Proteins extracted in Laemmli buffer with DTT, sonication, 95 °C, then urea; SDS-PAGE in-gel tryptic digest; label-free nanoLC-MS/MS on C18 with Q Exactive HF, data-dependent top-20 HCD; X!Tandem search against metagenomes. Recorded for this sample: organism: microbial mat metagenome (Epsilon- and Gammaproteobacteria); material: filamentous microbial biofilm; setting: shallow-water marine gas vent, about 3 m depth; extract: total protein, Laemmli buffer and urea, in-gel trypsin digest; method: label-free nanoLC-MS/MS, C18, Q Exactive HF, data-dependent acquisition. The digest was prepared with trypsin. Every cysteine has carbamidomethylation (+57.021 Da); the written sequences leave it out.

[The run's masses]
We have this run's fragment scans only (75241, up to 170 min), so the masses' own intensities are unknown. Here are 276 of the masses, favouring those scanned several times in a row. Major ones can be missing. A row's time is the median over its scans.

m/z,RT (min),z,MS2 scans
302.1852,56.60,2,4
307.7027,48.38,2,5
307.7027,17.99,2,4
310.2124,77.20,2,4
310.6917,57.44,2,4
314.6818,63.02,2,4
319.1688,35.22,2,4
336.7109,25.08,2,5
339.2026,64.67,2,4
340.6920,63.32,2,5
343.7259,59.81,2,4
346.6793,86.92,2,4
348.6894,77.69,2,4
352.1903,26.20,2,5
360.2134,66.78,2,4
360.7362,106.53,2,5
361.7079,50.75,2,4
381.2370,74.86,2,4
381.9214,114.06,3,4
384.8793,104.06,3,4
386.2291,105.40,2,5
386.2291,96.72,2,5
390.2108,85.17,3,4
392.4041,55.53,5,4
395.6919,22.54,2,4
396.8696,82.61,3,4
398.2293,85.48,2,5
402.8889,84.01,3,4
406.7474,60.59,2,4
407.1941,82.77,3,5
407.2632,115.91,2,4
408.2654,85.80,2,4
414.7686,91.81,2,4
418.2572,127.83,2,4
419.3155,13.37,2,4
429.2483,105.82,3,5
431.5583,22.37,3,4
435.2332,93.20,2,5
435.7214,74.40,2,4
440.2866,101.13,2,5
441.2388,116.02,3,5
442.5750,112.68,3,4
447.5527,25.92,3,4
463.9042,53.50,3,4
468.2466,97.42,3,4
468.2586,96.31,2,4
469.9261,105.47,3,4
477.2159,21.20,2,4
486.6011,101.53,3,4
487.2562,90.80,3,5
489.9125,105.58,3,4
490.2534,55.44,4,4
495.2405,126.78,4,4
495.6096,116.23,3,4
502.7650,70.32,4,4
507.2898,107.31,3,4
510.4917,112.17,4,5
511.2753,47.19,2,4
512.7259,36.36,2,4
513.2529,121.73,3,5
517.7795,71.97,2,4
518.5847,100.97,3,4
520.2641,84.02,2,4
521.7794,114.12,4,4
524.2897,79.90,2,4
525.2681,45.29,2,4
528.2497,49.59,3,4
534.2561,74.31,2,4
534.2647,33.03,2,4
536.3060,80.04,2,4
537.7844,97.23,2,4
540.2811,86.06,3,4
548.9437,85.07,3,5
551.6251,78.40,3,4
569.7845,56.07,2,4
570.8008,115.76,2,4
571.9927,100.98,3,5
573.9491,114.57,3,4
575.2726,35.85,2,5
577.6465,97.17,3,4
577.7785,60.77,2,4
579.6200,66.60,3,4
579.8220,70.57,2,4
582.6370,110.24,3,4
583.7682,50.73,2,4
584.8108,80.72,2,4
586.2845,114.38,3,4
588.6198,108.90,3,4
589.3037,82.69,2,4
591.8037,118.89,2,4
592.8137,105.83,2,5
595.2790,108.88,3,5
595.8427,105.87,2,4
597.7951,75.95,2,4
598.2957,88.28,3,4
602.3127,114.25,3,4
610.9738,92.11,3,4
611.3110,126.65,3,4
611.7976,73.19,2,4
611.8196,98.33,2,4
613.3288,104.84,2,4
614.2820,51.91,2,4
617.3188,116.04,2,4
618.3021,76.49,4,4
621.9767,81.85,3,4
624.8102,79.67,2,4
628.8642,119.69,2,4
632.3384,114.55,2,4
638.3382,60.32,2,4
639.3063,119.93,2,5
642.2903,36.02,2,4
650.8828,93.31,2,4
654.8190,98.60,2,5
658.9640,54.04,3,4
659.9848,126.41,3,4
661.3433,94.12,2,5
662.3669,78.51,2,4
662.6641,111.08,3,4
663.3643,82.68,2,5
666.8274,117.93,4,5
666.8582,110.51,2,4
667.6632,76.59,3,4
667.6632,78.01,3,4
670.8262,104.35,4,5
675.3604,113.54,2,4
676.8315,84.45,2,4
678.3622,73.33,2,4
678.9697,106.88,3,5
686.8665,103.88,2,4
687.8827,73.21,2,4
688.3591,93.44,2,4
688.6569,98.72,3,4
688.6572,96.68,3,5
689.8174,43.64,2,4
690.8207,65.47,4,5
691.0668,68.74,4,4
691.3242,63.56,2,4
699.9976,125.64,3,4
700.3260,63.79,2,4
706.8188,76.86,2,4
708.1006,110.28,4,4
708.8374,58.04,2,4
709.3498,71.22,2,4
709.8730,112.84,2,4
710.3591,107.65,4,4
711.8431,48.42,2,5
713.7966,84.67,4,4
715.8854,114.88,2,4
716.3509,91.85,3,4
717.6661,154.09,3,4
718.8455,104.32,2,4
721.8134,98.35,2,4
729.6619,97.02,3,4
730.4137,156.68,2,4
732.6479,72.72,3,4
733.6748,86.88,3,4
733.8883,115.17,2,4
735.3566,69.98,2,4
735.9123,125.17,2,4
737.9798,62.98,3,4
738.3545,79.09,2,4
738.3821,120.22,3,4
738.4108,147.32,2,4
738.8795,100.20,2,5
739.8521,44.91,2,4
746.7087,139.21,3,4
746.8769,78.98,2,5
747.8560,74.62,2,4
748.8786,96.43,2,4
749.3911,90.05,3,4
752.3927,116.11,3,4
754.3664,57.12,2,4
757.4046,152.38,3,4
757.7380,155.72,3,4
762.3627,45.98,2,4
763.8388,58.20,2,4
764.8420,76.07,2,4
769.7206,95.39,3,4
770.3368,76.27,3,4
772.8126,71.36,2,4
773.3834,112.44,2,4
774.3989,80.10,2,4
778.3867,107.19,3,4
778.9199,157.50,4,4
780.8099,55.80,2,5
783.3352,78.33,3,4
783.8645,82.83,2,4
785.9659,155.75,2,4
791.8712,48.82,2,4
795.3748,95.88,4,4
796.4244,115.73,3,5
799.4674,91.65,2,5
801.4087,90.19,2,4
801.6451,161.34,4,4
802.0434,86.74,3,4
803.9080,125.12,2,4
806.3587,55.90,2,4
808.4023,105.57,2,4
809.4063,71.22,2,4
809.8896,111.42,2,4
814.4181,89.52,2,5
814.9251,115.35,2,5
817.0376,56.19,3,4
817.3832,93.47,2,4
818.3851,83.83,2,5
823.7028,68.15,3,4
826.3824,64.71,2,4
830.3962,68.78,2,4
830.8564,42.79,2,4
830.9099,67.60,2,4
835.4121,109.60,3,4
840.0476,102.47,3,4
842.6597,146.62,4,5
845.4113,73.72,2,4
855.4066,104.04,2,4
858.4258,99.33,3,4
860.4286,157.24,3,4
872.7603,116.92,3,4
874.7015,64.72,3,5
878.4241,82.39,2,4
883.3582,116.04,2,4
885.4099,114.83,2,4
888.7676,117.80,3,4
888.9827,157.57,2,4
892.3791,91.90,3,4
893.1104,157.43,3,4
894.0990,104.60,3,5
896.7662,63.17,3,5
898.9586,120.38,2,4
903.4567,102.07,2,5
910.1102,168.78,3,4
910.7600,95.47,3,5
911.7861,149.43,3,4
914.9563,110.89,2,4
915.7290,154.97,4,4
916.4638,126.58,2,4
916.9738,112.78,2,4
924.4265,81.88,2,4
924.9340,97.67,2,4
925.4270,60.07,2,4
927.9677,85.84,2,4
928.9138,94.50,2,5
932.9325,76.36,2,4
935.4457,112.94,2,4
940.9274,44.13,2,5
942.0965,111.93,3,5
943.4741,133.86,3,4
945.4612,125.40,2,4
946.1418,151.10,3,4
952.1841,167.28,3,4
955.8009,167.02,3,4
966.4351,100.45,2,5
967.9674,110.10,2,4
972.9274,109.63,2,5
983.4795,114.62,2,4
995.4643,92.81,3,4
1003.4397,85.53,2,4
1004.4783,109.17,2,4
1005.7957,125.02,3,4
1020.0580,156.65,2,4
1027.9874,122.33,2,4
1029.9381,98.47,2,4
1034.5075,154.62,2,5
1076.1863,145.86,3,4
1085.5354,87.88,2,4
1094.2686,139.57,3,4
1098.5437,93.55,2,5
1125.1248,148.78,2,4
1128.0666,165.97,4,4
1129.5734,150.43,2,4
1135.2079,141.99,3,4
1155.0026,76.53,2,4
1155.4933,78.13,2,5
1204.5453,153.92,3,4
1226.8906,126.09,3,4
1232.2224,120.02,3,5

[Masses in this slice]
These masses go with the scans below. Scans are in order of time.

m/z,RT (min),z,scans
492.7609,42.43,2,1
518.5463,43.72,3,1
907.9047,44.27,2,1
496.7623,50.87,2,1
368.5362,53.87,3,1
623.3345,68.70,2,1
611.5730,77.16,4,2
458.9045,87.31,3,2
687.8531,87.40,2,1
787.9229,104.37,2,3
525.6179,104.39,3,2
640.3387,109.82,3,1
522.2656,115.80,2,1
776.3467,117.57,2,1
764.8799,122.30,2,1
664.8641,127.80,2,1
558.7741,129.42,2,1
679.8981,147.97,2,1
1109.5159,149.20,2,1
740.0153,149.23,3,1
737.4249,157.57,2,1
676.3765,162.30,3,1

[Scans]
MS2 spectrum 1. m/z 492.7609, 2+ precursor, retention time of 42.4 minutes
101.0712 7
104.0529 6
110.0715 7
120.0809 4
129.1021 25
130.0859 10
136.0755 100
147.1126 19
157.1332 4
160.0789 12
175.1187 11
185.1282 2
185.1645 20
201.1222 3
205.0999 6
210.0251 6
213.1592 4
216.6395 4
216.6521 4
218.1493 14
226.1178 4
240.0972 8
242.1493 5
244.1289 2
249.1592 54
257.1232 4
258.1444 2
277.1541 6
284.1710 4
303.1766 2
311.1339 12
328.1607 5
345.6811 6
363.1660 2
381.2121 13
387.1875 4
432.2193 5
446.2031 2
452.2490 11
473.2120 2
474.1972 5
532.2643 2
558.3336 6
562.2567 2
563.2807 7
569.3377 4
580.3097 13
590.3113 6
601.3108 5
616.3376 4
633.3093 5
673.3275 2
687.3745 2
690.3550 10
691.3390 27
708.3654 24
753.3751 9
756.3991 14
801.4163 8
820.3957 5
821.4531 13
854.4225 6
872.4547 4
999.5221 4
Interpretation: none found

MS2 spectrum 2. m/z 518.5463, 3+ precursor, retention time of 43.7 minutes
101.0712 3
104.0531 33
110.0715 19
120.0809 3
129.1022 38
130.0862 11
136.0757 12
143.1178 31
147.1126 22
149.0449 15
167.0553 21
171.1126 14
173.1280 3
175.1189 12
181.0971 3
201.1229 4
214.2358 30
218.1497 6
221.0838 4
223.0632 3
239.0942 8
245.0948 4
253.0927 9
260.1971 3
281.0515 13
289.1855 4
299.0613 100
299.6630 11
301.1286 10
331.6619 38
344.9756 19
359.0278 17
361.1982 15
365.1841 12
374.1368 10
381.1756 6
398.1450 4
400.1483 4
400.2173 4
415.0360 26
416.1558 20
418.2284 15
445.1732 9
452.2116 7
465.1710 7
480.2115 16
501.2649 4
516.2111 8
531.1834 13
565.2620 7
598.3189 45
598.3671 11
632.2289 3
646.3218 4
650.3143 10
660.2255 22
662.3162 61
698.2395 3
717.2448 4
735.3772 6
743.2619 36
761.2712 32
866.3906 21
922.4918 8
Interpretation: DYHDETMPM(ox)EAAK
Reliability: firm
Close rivals: none close
Annotated peaks: y6 662.3162; y6-CH4SO 598.3189; y6^2 331.6619; y1-H2O 129.1022; b6-H2O 743.2619; immonium M 104.0531; b6 761.2712; y1 147.1126; b5 660.2255; b3 416.1558; immonium H 110.0715; y4 418.2284; b4 531.1834; immonium Y 136.0757; y6-CH4SO^2 299.6630; y1-NH3 130.0862; internal PM(ox)E 374.1368; internal PM(ox)EA 445.1732; internal PM(ox)EAA 516.2111; y5 565.2620; y2 218.1497; b3-H2O 398.1450; y2-NH3 201.1229; y3 289.1855; y5-CH4SO 501.2649; y4-H2O 400.2173; a5 632.2289

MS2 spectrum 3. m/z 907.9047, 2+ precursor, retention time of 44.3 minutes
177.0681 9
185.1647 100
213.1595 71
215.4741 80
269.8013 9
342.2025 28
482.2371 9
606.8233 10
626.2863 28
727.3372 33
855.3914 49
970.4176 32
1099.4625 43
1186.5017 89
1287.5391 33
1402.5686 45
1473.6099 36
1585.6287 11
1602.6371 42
Interpretation: VLEAHGEWNEKYSSK with a calcium ion in place of two protons (+37.947 Da) (unlocalised)
Reliability: tentative
Close rivals: none close
Annotated peaks: a2 185.1647; b2 213.1595; y11 1402.5686; y13 1602.6371; y12 1473.6099; b3 342.2025; y13-NH3 1585.6287

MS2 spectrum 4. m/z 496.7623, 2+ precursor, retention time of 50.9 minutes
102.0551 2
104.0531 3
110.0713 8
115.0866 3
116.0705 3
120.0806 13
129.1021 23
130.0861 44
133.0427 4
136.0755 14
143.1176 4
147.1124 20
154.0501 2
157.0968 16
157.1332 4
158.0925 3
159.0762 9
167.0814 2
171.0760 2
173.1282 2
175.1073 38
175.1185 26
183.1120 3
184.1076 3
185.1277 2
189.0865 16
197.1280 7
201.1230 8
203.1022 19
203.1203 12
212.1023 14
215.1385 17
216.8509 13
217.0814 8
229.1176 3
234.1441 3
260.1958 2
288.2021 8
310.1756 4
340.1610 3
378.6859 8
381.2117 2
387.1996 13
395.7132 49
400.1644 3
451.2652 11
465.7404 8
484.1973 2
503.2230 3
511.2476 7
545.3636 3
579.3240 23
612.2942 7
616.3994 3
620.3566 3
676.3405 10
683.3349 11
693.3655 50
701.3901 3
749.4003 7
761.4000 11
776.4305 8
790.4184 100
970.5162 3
Interpretation: TTPNQYLR
Reliability: good
Close rivals: none close
Annotated peaks: y6 790.4184; y5 693.3655; y6^2 395.7132; a2 175.1073; y1 175.1185; y4 579.3240; b2 203.1022; immonium Y 136.0755; internal PN 212.1023; y6-NH3^2 387.1996; y3 451.2652; y5-NH3 676.3405; y2 288.2021; internal PNQ 340.1610; internal PNQY 503.2230; internal PN-CO 184.1076; y1-NH3 158.0925

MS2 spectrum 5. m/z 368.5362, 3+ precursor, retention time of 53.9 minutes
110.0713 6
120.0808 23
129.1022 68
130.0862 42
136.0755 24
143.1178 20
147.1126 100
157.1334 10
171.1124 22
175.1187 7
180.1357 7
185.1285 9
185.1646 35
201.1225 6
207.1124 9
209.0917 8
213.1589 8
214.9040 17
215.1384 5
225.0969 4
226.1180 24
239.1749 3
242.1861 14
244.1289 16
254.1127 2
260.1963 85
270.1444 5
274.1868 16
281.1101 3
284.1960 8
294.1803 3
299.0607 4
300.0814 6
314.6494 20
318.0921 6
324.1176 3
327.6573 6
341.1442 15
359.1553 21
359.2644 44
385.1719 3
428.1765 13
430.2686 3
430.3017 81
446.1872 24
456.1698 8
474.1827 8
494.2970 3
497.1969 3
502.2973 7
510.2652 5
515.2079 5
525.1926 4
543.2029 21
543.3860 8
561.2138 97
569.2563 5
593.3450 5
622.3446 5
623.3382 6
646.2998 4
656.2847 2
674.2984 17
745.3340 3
Interpretation: DKDSDLAVIK
Reliability: firm
Close rivals: none close
Annotated peaks: y1 147.1126; b5 561.2138; y2 260.1963; y4 430.3017; y1-H2O 129.1022; y3 359.2644; y1-NH3 130.0862; internal VI-CO 185.1646; b2-H2O 226.1180; b4 446.1872; internal AV 171.1124; b3 359.1553; b5-H2O 543.2029; internal AV-CO 143.1178; b6 674.2984; b2 244.1289; b3-H2O 341.1442; y2-H2O 242.1861; b4-H2O 428.1765; internal LA-CO 157.1334; internal LA 185.1285; y5 543.3860; internal VI 213.1589; internal LAV 284.1960; y3^2 180.1357; internal DSD 318.0921; internal DSD-H2O 300.0814; a6 646.2998; b5^2 281.1101; b7 745.3340; b6-H2O 656.2847

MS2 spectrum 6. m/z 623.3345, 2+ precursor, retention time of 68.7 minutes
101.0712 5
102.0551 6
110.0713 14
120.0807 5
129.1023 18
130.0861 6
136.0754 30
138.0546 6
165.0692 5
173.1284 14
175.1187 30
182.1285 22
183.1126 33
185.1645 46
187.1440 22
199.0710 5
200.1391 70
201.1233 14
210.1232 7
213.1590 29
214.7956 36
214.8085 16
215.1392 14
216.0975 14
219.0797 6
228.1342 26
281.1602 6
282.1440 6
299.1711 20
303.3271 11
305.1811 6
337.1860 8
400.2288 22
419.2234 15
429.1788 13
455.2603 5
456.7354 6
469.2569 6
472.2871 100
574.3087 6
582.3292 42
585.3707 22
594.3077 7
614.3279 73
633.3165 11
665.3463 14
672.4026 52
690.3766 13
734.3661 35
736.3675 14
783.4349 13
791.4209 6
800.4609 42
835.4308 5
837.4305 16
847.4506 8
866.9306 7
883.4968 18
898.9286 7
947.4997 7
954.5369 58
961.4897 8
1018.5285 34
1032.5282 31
Interpretation: QVAM(ox)QSLPSIR
Reliability: firm
Close rivals: none close
Annotated peaks: y4 472.2871; parent-H2O^2 614.3279; a2 200.1391; y9-CH4SO 954.5369; y6 672.4026; y7 800.4609; y9 1018.5285; internal SL-H2O 183.1126; y1 175.1187; b2 228.1342; y5 585.3707; b3 299.1711; y8-CH4SO 883.4968; internal SL-CO 173.1284; internal SL 201.1233; internal QS 216.0975; b4-NH3 429.1788; y7-NH3 783.4349; y8 947.4997; b2-H2O 210.1232; b3-NH3 282.1440; internal AM(ox) 219.0797; b3-H2O 281.1602; a1 101.0712; y4-NH3 455.2603

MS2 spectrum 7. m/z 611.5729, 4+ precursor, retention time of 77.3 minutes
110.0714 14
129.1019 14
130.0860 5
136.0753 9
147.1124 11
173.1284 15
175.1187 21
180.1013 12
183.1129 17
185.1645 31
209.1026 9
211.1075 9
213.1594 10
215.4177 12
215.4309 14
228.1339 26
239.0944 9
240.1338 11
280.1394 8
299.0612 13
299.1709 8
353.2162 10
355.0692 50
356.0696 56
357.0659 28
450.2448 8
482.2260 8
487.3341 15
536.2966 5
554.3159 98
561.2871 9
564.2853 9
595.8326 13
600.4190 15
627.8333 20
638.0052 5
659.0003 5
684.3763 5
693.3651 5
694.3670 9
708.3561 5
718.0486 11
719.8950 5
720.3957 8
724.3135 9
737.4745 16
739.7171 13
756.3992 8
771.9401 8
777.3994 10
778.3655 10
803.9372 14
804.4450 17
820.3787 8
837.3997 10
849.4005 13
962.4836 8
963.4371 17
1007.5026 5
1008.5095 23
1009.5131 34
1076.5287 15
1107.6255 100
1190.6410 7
Interpretation: INAVAHACPAALM(ox)PGSEHLALKR
Reliability: firm
Close rivals: none close
Annotated peaks: y10 1107.6255; y10^2 554.3159; b2 228.1339; y1 175.1187; y11^2 627.8333; y15^2 isotope 804.4450; y6 737.4745; y5 600.4190; b11 1076.5287; y4 487.3341; immonium H 110.0714; y15^2 803.9372; y11-CH4SO^2 595.8326; internal PAA 240.1338; internal PAAL 353.2162; b8 837.3997; y22^3 777.3994; b2-NH3 211.1075; internal AH 209.1026; b8-NH3 820.3787; b3 299.1709; y15-CH4SO^2 771.9401; internal AHA 280.1394; y15^3 536.2966; y13^2 719.8950; y12^2 684.3763; y18^3 659.0003

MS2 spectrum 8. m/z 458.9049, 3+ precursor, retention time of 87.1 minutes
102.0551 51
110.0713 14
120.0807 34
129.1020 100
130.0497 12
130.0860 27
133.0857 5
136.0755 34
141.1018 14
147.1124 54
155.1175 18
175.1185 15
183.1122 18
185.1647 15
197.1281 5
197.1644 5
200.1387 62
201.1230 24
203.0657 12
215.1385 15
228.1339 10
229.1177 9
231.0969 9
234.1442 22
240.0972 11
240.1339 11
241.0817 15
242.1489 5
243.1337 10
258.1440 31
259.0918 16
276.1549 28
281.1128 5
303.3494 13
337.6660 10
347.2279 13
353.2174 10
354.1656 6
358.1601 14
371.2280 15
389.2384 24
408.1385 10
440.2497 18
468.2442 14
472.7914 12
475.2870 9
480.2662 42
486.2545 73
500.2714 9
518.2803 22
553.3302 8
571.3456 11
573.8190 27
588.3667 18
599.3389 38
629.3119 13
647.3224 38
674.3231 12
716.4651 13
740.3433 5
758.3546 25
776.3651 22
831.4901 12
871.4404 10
Interpretation: KLEDIEEELEK
Reliability: firm
Close rivals: none close
Annotated peaks: y1-H2O 129.1020; b4 486.2545; y1 147.1124; immonium E 102.0551; y5 647.3224; b5 599.3389; y2-H2O 258.1440; y2 276.1549; y1-NH3 130.0860; y6-H2O 758.3546; y3 389.2384; y6 776.3651; y4 518.2803; b3 371.2280; internal LED 358.1601; b4-H2O 468.2442; y5-H2O 629.3119; a5 571.3456; y7-H2O 871.4404; b3-H2O 353.2174; y4-H2O 500.2714

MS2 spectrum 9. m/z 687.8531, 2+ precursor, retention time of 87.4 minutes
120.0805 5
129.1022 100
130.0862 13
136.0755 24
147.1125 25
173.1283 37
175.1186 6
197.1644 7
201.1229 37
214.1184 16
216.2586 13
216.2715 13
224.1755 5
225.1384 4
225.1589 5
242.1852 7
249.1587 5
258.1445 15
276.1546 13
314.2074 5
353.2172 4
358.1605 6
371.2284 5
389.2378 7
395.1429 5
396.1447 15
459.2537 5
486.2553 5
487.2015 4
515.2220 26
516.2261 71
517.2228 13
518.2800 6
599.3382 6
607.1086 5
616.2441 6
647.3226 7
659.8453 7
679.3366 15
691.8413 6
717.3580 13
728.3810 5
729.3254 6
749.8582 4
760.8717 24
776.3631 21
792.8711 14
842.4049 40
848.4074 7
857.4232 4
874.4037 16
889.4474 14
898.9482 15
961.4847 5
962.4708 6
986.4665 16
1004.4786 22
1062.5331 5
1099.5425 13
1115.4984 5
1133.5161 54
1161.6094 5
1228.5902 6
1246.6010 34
Same neutral mass as scan 8, in a different charge state and at about the same time. The peaks in common include scan 8's b4, b5, y1, y2, y3, y4, y5 and y6.
Interpretation: KLEDIEEELEK
Reliability: firm
Close rivals: none close
Annotated peaks: y1-H2O 129.1022; y9 1133.5161; y10 1246.6010; y1 147.1125; y8 1004.4786; y6 776.3631; b8 986.4665; parent-NH3^2 679.3366; y2-H2O 258.1445; y7 889.4474; y1-NH3 130.0862; b9 1099.5425; y2 276.1546; y3 389.2378; y5 647.3226; b2 242.1852; b10 1228.5902; internal LED 358.1605; y4 518.2800; b5 599.3382; y9-H2O 1115.4984; b6 728.3810; b4 486.2553; b3 371.2284; b2-H2O 224.1755; b2-NH3 225.1589; b3-H2O 353.2172; b7 857.4232; internal EDIE 487.2015

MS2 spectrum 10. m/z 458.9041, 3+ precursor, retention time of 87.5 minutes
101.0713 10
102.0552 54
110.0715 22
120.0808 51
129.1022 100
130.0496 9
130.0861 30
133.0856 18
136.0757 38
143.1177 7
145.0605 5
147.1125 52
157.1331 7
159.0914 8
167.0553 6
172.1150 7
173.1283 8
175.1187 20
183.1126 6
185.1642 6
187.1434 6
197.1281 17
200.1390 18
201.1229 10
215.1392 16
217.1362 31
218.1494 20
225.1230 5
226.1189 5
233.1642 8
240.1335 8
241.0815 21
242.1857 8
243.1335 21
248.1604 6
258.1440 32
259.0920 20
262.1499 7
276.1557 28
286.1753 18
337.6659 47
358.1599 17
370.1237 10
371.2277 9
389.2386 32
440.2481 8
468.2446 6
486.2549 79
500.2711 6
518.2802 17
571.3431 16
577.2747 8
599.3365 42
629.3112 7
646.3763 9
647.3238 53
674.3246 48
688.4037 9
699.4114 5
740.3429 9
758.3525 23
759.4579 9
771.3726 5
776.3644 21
Same neutral mass as scan 9, at another charge and at about the same time. Recurring here: that scan's b4, b5, y1, y2, y3, y4, y5 and y6.
Interpretation: KLEDIEEELEK
Reliability: firm
Close rivals: none close
Annotated peaks: y1-H2O 129.1022; b4 486.2549; immonium E 102.0552; y5 647.3238; y1 147.1125; b5 599.3365; y2-H2O 258.1440; y3 389.2386; y1-NH3 130.0861; y2 276.1557; y6-H2O 758.3525; y6 776.3644; internal LED 358.1599; y4 518.2802; a5 571.3431; b3 371.2277; b2 242.1857; y5-H2O 629.3112; y4-H2O 500.2711; b4-H2O 468.2446

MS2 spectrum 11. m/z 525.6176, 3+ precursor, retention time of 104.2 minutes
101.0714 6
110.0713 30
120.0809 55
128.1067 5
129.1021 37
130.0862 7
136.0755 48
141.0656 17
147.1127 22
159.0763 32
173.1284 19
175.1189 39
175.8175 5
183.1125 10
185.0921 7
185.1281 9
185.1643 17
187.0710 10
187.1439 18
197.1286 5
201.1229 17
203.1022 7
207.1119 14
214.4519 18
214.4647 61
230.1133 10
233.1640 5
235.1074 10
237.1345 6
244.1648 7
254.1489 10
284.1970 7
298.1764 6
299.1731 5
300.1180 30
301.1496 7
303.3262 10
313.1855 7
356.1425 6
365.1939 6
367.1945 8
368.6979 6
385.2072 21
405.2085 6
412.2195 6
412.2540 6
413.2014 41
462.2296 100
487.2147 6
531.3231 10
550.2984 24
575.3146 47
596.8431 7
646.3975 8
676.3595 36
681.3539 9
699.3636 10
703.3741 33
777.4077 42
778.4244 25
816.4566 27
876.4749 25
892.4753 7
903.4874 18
Interpretation: GETQAIVVTTLGTER
Reliability: firm
Close rivals: none close
Annotated peaks: y4 462.2296; y5 575.3146; y7 777.4077; y1 175.1189; y6 676.3595; a2 159.0763; y8 876.4749; b2 187.0710; b7 699.3636; b7-H2O 681.3539; internal AIV 284.1970; internal TQA 301.1496; internal QAI 313.1855; b5 487.2147; y3 405.2085; immonium Q 101.0714; internal QAIV 412.2540

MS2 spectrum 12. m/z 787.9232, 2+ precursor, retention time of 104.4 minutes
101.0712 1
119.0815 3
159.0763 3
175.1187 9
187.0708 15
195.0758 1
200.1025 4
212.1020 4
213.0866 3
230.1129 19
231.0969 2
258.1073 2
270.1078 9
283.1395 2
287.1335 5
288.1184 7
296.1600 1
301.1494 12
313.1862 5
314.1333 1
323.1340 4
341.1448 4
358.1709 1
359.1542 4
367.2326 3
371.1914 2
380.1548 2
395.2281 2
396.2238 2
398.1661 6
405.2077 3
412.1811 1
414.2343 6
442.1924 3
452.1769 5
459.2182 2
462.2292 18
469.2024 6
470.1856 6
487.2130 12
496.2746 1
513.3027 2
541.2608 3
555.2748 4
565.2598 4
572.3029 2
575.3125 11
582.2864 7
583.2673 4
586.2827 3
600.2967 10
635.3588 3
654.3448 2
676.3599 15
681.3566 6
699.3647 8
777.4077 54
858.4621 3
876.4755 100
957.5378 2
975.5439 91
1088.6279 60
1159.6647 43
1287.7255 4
The same neutral mass as scan 11, in a different charge state and at about the same time. The peaks in common include that scan's b7, y1, y3, y4, y5, y6, y7 and y8.
Interpretation: GETQAIVVTTLGTER
Reliability: firm
Close rivals: none close
Annotated peaks: y8 876.4755; y9 975.5439; y10 1088.6279; y7 777.4077; y11 1159.6647; internal TQ 230.1129; y4 462.2292; b2 187.0708; y6 676.3599; internal TQA 301.1494; b5 487.2130; y5 575.3125; b6 600.2967; y1 175.1187; b3-H2O 270.1078; b7 699.3647; b3 288.1184; b6-H2O 582.2864; b4-H2O 398.1661; b5-NH3 470.1856; b5-H2O 469.2024; b7-H2O 681.3566; internal TQAI 414.2343; y2-NH3 287.1335; internal QAI 313.1862; y12 1287.7255; internal TQ-H2O 212.1020; b6-NH3 583.2673; internal ETQ 359.1542; internal QA 200.1025; internal ETQ-H2O 341.1448; y8-H2O 858.4621; y3 405.2077; internal ET-H2O 213.0866; y12-H2O^2 635.3588; a2 159.0763; internal ET 231.0969; internal TQA-H2O 283.1395; a6 572.3029; y9-H2O 957.5378; a5 459.2182; immonium Q 101.0712

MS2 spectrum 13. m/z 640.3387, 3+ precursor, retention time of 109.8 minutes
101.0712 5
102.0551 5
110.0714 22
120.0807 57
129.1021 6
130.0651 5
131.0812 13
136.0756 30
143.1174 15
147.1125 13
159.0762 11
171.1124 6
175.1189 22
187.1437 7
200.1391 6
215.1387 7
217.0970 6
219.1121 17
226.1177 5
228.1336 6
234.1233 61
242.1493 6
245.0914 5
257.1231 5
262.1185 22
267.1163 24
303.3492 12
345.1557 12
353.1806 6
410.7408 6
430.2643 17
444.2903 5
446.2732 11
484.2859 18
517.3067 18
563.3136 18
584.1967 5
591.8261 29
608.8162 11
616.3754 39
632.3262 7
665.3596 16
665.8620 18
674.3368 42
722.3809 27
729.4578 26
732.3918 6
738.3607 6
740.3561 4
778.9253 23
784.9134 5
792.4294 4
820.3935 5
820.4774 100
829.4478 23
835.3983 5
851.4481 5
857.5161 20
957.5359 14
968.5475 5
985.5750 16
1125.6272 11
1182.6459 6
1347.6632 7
Interpretation: NFTLNFGPAHPAAHGVLR
Reliability: firm
Close rivals: none close
Annotated peaks: y8 820.4774; a2 234.1233; immonium F 120.0807; y12^2 591.8261; y14^2 722.3809; y15^2 778.9253; y16^2 829.4478; immonium H 110.0714; y1 175.1189; b2 262.1185; y13^2 isotope 665.8620; y11^2 563.3136; y13^2 665.3596; y9 957.5359; b3-H2O 345.1557; y11 1125.6272; internal TL 215.1387; internal TL-CO 187.1437; b14^2 738.3607; internal LN-CO 200.1391; y12 1182.6459; internal LN 228.1336; y8^2 410.7408; internal GPA 226.1177; b2-NH3 245.0914; y4 444.2903

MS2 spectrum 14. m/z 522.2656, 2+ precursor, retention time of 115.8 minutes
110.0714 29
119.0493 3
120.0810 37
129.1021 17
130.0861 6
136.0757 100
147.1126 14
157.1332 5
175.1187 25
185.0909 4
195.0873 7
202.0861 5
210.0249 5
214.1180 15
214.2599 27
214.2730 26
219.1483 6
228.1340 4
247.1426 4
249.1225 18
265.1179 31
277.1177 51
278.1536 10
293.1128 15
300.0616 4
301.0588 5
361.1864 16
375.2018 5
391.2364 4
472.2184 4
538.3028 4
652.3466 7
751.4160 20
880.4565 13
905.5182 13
Interpretation: YEVNFLMK
Reliability: firm
Close rivals: none close
Annotated peaks: immonium Y 136.0757; immonium F 120.0810; a2 265.1179; y6 751.4160; y1-H2O 129.1021; internal VNF 361.1864; internal VN 214.1180; b2 293.1128; y1 147.1126; y7 880.4565; y2 278.1536; y5 652.3466; y1-NH3 130.0861; internal NFL 375.2018; y4 538.3028; y3 391.2364

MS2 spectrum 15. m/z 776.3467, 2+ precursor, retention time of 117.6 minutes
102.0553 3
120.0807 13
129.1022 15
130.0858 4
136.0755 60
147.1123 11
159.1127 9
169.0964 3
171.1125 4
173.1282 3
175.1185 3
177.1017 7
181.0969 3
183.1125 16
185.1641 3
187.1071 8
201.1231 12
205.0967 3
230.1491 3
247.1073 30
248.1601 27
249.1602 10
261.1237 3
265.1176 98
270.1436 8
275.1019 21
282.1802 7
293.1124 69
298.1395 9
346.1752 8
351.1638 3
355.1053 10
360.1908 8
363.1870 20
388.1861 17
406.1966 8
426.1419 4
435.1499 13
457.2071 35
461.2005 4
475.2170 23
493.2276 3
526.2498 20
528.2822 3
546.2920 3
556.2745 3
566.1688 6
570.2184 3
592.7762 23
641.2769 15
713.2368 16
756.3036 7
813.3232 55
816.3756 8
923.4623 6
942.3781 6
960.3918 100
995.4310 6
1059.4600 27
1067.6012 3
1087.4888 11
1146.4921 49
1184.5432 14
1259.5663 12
Interpretation: EYLSVFGDDYDTK
Reliability: firm
Close rivals: none close
Annotated peaks: y8 960.3918; a2 265.1176; b2 293.1124; immonium Y 136.0755; y7 813.3232; y10 1146.4921; y2 248.1601; y9 1059.4600; b4-H2O 475.2170; b2-H2O 275.1019; y3 363.1870; y4 526.2498; b3-H2O 388.1861; internal LS-H2O 183.1125; y1-H2O 129.1022; y5 641.2769; internal FGDD 435.1499; immonium F 120.0807; y11 1259.5663; internal LS 201.1231; y1 147.1123; internal SV-CO 159.1127; b3 406.1966; internal SV 187.1071; internal FG-CO 177.1017; y6 756.3036; y8-H2O 942.3781; y1-NH3 130.0858; internal FG 205.0967; b4 493.2276; y2-H2O 230.1491; internal SV-H2O 169.0964; internal LS-CO 173.1282; a1 102.0553

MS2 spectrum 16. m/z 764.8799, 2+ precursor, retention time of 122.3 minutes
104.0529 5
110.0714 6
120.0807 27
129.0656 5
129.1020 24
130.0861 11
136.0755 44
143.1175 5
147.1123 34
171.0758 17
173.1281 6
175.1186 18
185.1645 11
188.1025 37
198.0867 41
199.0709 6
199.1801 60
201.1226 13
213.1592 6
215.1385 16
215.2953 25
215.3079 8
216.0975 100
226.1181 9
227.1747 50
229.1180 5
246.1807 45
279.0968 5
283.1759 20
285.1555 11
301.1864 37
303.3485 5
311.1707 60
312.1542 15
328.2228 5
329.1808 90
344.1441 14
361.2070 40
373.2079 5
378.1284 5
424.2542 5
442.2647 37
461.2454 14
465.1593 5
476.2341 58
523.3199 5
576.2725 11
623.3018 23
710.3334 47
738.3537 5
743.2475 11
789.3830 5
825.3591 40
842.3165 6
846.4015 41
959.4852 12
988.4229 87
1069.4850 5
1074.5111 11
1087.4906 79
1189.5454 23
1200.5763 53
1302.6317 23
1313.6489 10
Interpretation: NTLLVYDSFN(deam)DVK
Reliability: firm
Close rivals: none close
Annotated peaks: b2 216.0975; b3 329.1808; y8 988.4229; y9 1087.4906; b3-H2O 311.1707; internal LL-CO 199.1801; y4 476.2341; y10 1200.5763; internal LL 227.1747; y6 710.3334; y2 246.1807; immonium Y 136.0755; b2-H2O 198.0867; y3 361.2070; y7 825.3591; a2 188.1025; a3 301.1864; b4 442.2647; y1 147.1123; immonium F 120.0807; y1-H2O 129.1020; y5 623.3018; internal TL 215.1385; b3-NH3 312.1542; y1-NH3 130.0861; internal LV-CO 185.1645; y11 1313.6489; internal LV 213.1592; b2-NH3 199.0709; b5-H2O 523.3199; b4-H2O 424.2542; internal FN(deam)D 378.1284; internal DSFN(deam) 465.1593; internal TLL 328.2228; y9-H2O 1069.4850; internal YD 279.0968

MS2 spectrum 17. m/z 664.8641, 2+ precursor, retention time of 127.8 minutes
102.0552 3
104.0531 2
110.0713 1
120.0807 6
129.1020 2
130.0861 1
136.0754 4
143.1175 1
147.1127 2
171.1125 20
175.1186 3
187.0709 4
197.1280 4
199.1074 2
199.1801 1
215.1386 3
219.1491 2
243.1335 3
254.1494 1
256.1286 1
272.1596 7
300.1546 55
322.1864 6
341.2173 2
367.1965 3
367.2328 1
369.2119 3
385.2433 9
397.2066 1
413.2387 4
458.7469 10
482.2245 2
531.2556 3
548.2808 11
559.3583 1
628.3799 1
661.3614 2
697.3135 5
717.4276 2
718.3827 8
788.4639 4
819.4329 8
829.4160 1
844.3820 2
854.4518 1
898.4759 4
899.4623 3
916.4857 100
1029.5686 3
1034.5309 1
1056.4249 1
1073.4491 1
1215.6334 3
Interpretation: IGEIPTGLPEFR
Reliability: firm
Close rivals: none close
Annotated peaks: y8 916.4857; b3 300.1546; b2 171.1125; y4 548.2808; y8^2 458.7469; a4 385.2433; y6 718.3827; y7 819.4329; a3 272.1596; immonium F 120.0807; y2 322.1864; internal GE 187.0709; b4 413.2387; y8-H2O 898.4759; y11 1215.6334; y9 1029.5686; immonium E 102.0552; internal EI-CO 215.1386; internal EI 243.1335; y1 175.1186; y4-NH3 531.2556; internal IPTG 369.2119; y8-NH3 899.4623; internal PT 199.1074; y5 661.3614; internal PTG 256.1286; a2 143.1175; internal GEIP 397.2066

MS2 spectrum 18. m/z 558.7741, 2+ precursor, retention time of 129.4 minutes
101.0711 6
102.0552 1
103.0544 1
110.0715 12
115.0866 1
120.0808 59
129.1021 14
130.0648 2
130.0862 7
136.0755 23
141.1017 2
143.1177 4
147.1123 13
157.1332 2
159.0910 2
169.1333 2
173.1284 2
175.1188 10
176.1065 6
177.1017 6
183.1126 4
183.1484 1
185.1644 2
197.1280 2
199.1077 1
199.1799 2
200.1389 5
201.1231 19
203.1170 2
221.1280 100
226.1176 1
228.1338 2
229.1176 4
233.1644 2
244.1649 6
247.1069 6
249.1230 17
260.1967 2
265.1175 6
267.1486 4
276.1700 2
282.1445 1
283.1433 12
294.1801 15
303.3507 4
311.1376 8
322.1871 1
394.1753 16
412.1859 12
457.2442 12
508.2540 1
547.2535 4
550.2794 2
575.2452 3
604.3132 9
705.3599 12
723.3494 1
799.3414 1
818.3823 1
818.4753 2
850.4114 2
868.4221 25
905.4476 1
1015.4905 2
Interpretation: TFYTFYFK
Reliability: firm
Close rivals: none close
Annotated peaks: a2 221.1280; immonium F 120.0808; y6 868.4221; immonium Y 136.0755; b2 249.1230; b3-H2O 394.1753; y2 294.1801; y1-H2O 129.1021; y1 147.1123; internal FY-CO 283.1433; y3 457.2442; y5 705.3599; b3 412.1859; y4 604.3132; internal FY 311.1376; y1-NH3 130.0862; internal YT 265.1175; internal YT-H2O 247.1069; internal YTFY 575.2452; y2-H2O 276.1700; y6-H2O 850.4114; y7 1015.4905; y7^2 508.2540

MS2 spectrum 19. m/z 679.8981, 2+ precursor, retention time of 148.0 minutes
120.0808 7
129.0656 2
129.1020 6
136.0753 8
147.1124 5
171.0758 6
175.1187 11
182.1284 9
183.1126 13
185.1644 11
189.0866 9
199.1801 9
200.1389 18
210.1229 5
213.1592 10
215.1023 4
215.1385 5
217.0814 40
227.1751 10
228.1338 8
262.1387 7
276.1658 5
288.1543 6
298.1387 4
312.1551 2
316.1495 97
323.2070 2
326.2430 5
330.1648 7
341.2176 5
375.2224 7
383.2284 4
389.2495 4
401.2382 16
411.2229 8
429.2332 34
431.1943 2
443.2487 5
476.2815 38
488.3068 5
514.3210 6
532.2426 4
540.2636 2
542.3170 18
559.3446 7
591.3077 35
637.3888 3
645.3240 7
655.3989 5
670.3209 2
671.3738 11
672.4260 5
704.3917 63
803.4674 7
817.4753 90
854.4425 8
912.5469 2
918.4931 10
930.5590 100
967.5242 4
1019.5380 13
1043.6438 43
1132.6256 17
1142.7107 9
Interpretation: unassigned

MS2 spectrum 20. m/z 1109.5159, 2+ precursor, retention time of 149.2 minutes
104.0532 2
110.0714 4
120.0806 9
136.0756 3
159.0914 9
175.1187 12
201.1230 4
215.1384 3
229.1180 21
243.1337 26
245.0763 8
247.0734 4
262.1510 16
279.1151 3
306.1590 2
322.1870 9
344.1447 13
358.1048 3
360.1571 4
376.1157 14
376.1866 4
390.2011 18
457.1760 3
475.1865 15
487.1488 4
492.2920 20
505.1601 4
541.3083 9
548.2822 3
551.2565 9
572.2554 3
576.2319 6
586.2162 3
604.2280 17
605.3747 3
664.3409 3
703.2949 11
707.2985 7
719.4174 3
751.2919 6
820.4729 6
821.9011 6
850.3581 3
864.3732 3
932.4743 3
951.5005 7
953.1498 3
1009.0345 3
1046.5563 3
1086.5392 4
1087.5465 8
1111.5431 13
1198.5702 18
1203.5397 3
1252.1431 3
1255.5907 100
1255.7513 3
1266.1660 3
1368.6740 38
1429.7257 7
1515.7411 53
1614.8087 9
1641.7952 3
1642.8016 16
Interpretation: VEMDEVFIGSCMTNIGLFR
Reliability: firm
Close rivals: none close
Annotated peaks: y11 1255.5907; y13 1515.7411; y12 1368.6740; b2 229.1180; y4 492.2920; y10 1198.5702; b5 604.2280; b4 475.1865; internal EMD 376.1157; internal DEV 344.1447; y9 1111.5431; y1 175.1187; b6 703.2949; immonium F 120.0806; y14 1614.8087; y2 322.1870; internal DE 245.0763; y8 951.5005; a5 576.2319; y7 820.4729; internal EMDE 505.1601; internal EVF 376.1866; a2 201.1230; internal MD 247.0734; b3 360.1571; y6 719.4174; b5-H2O 586.2162; b4-H2O 457.1760; internal EMD-H2O 358.1048; b7 850.3581; y5 605.3747; immonium M 104.0532

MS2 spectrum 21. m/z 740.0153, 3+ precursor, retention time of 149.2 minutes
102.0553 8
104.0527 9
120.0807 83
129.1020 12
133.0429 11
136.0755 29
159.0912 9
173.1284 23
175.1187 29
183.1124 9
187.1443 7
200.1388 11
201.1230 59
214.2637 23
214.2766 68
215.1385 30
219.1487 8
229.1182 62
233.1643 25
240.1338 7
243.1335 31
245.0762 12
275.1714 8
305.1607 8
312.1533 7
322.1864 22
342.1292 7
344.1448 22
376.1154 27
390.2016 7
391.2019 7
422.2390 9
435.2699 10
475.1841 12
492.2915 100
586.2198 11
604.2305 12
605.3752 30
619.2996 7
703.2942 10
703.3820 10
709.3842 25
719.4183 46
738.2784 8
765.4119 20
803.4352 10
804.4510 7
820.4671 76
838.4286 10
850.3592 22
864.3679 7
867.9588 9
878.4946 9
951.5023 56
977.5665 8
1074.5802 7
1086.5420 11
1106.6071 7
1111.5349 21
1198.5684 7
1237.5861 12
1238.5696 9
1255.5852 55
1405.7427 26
Same neutral mass as scan 20, at another charge and at about the same time. Recurring here: that scan's y4, y5, y6, y7, y8, y9, y10 and y11.
Interpretation: VEMDEVFIGSCMTNIGLFR
Reliability: firm
Close rivals: none close
Annotated peaks: y4 492.2915; immonium F 120.0807; y7 820.4671; b2 229.1182; a2 201.1230; y8 951.5023; y11 1255.5852; y6 719.4183; y5 605.3752; y1 175.1187; internal EMD 376.1154; internal DEV 344.1448; y2 322.1864; b7 850.3592; y9 1111.5349; b5 604.2305; b4 475.1841; internal DE 245.0762; y11-H2O 1237.5861; b5-H2O 586.2198; immonium C(cam) 133.0429; y3 435.2699; b6 703.2942; y7-NH3 803.4352; y11-NH3 1238.5696; immonium M 104.0527; y2-NH3 305.1607; immonium E 102.0553; y10 1198.5684

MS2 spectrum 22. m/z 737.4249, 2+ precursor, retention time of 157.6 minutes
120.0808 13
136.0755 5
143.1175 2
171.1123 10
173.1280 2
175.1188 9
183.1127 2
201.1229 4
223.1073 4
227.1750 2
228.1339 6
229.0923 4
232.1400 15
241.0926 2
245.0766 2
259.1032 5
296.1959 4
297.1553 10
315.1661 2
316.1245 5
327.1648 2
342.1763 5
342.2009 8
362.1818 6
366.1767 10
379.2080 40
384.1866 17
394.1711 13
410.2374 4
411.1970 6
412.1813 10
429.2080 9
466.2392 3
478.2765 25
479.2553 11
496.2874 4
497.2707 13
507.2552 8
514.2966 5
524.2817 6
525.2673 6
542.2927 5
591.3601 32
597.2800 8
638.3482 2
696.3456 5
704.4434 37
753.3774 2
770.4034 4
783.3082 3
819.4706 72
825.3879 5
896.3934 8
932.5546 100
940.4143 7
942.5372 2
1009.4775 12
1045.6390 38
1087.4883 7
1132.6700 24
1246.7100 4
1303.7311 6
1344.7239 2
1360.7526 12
Interpretation: LGGNSLLDILVFGR
Reliability: firm
Close rivals: none close
Annotated peaks: y8 932.5546; y7 819.4706; y3 379.2080; y9 1045.6390; y6 704.4434; y5 591.3601; y4 478.2765; y10 1132.6700; y2 232.1400; immonium F 120.0808; y13 1360.7526; b5-NH3 412.1813; internal NSL-H2O 297.1553; b2 171.1123; b5 429.2080; y1 175.1188; internal LLD 342.2009; b6-NH3 525.2673; b5-H2O 411.1970; y3-NH3 362.1818; y12 1303.7311; b6-H2O 524.2817; b3 228.1339; b4 342.1763; b6 542.2927; a6 514.2966; internal GGNS 316.1245; internal GNS 259.1032; internal GGN 229.0923; y7^2 410.2374; y11 1246.7100; b8 770.4034; internal SL 201.1229; b8-NH3 753.3774; internal SL-H2O 183.1127; a2 143.1175; internal NSL 315.1661; internal SL-CO 173.1280; b7-NH3 638.3482; internal GNS-H2O 241.0926; internal LL 227.1750

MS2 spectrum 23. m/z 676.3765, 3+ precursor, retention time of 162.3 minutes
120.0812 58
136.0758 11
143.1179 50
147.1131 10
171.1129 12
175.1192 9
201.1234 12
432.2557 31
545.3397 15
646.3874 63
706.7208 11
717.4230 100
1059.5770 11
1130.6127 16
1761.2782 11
Interpretation: GVITLADNIADNIATIASVR
Reliability: good
Close rivals: none close
Annotated peaks: y7 717.4230; y6 646.3874; y4 432.2557; y11 1130.6127; y5 545.3397; y10 1059.5770; y1 175.1192

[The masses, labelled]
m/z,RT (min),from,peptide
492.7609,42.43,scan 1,unassigned
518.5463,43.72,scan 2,DYHDETMPM(ox)EAAK
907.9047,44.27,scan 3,VLEAHGEWNEKYSSK with a calcium ion in place of two protons (+37.947 Da); the site is not settled (only a guess)
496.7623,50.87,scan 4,TTPNQYLR
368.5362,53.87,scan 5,DKDSDLAVIK
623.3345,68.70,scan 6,QVAM(ox)QSLPSIR
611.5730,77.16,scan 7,INAVAHACPAALM(ox)PGSEHLALKR
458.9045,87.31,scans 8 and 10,KLEDIEEELEK
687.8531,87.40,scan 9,KLEDIEEELEK
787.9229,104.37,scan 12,GETQAIVVTTLGTER
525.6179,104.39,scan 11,GETQAIVVTTLGTER
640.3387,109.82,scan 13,NFTLNFGPAHPAAHGVLR
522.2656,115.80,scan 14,YEVNFLMK
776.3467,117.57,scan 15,EYLSVFGDDYDTK
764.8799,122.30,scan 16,NTLLVYDSFN(deam)DVK
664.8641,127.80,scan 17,IGEIPTGLPEFR
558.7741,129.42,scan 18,TFYTFYFK
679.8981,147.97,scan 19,unassigned
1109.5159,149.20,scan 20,VEMDEVFIGSCMTNIGLFR
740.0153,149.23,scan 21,VEMDEVFIGSCMTNIGLFR
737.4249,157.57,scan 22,LGGNSLLDILVFGR
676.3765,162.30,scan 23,GVITLADNIADNIATIASVR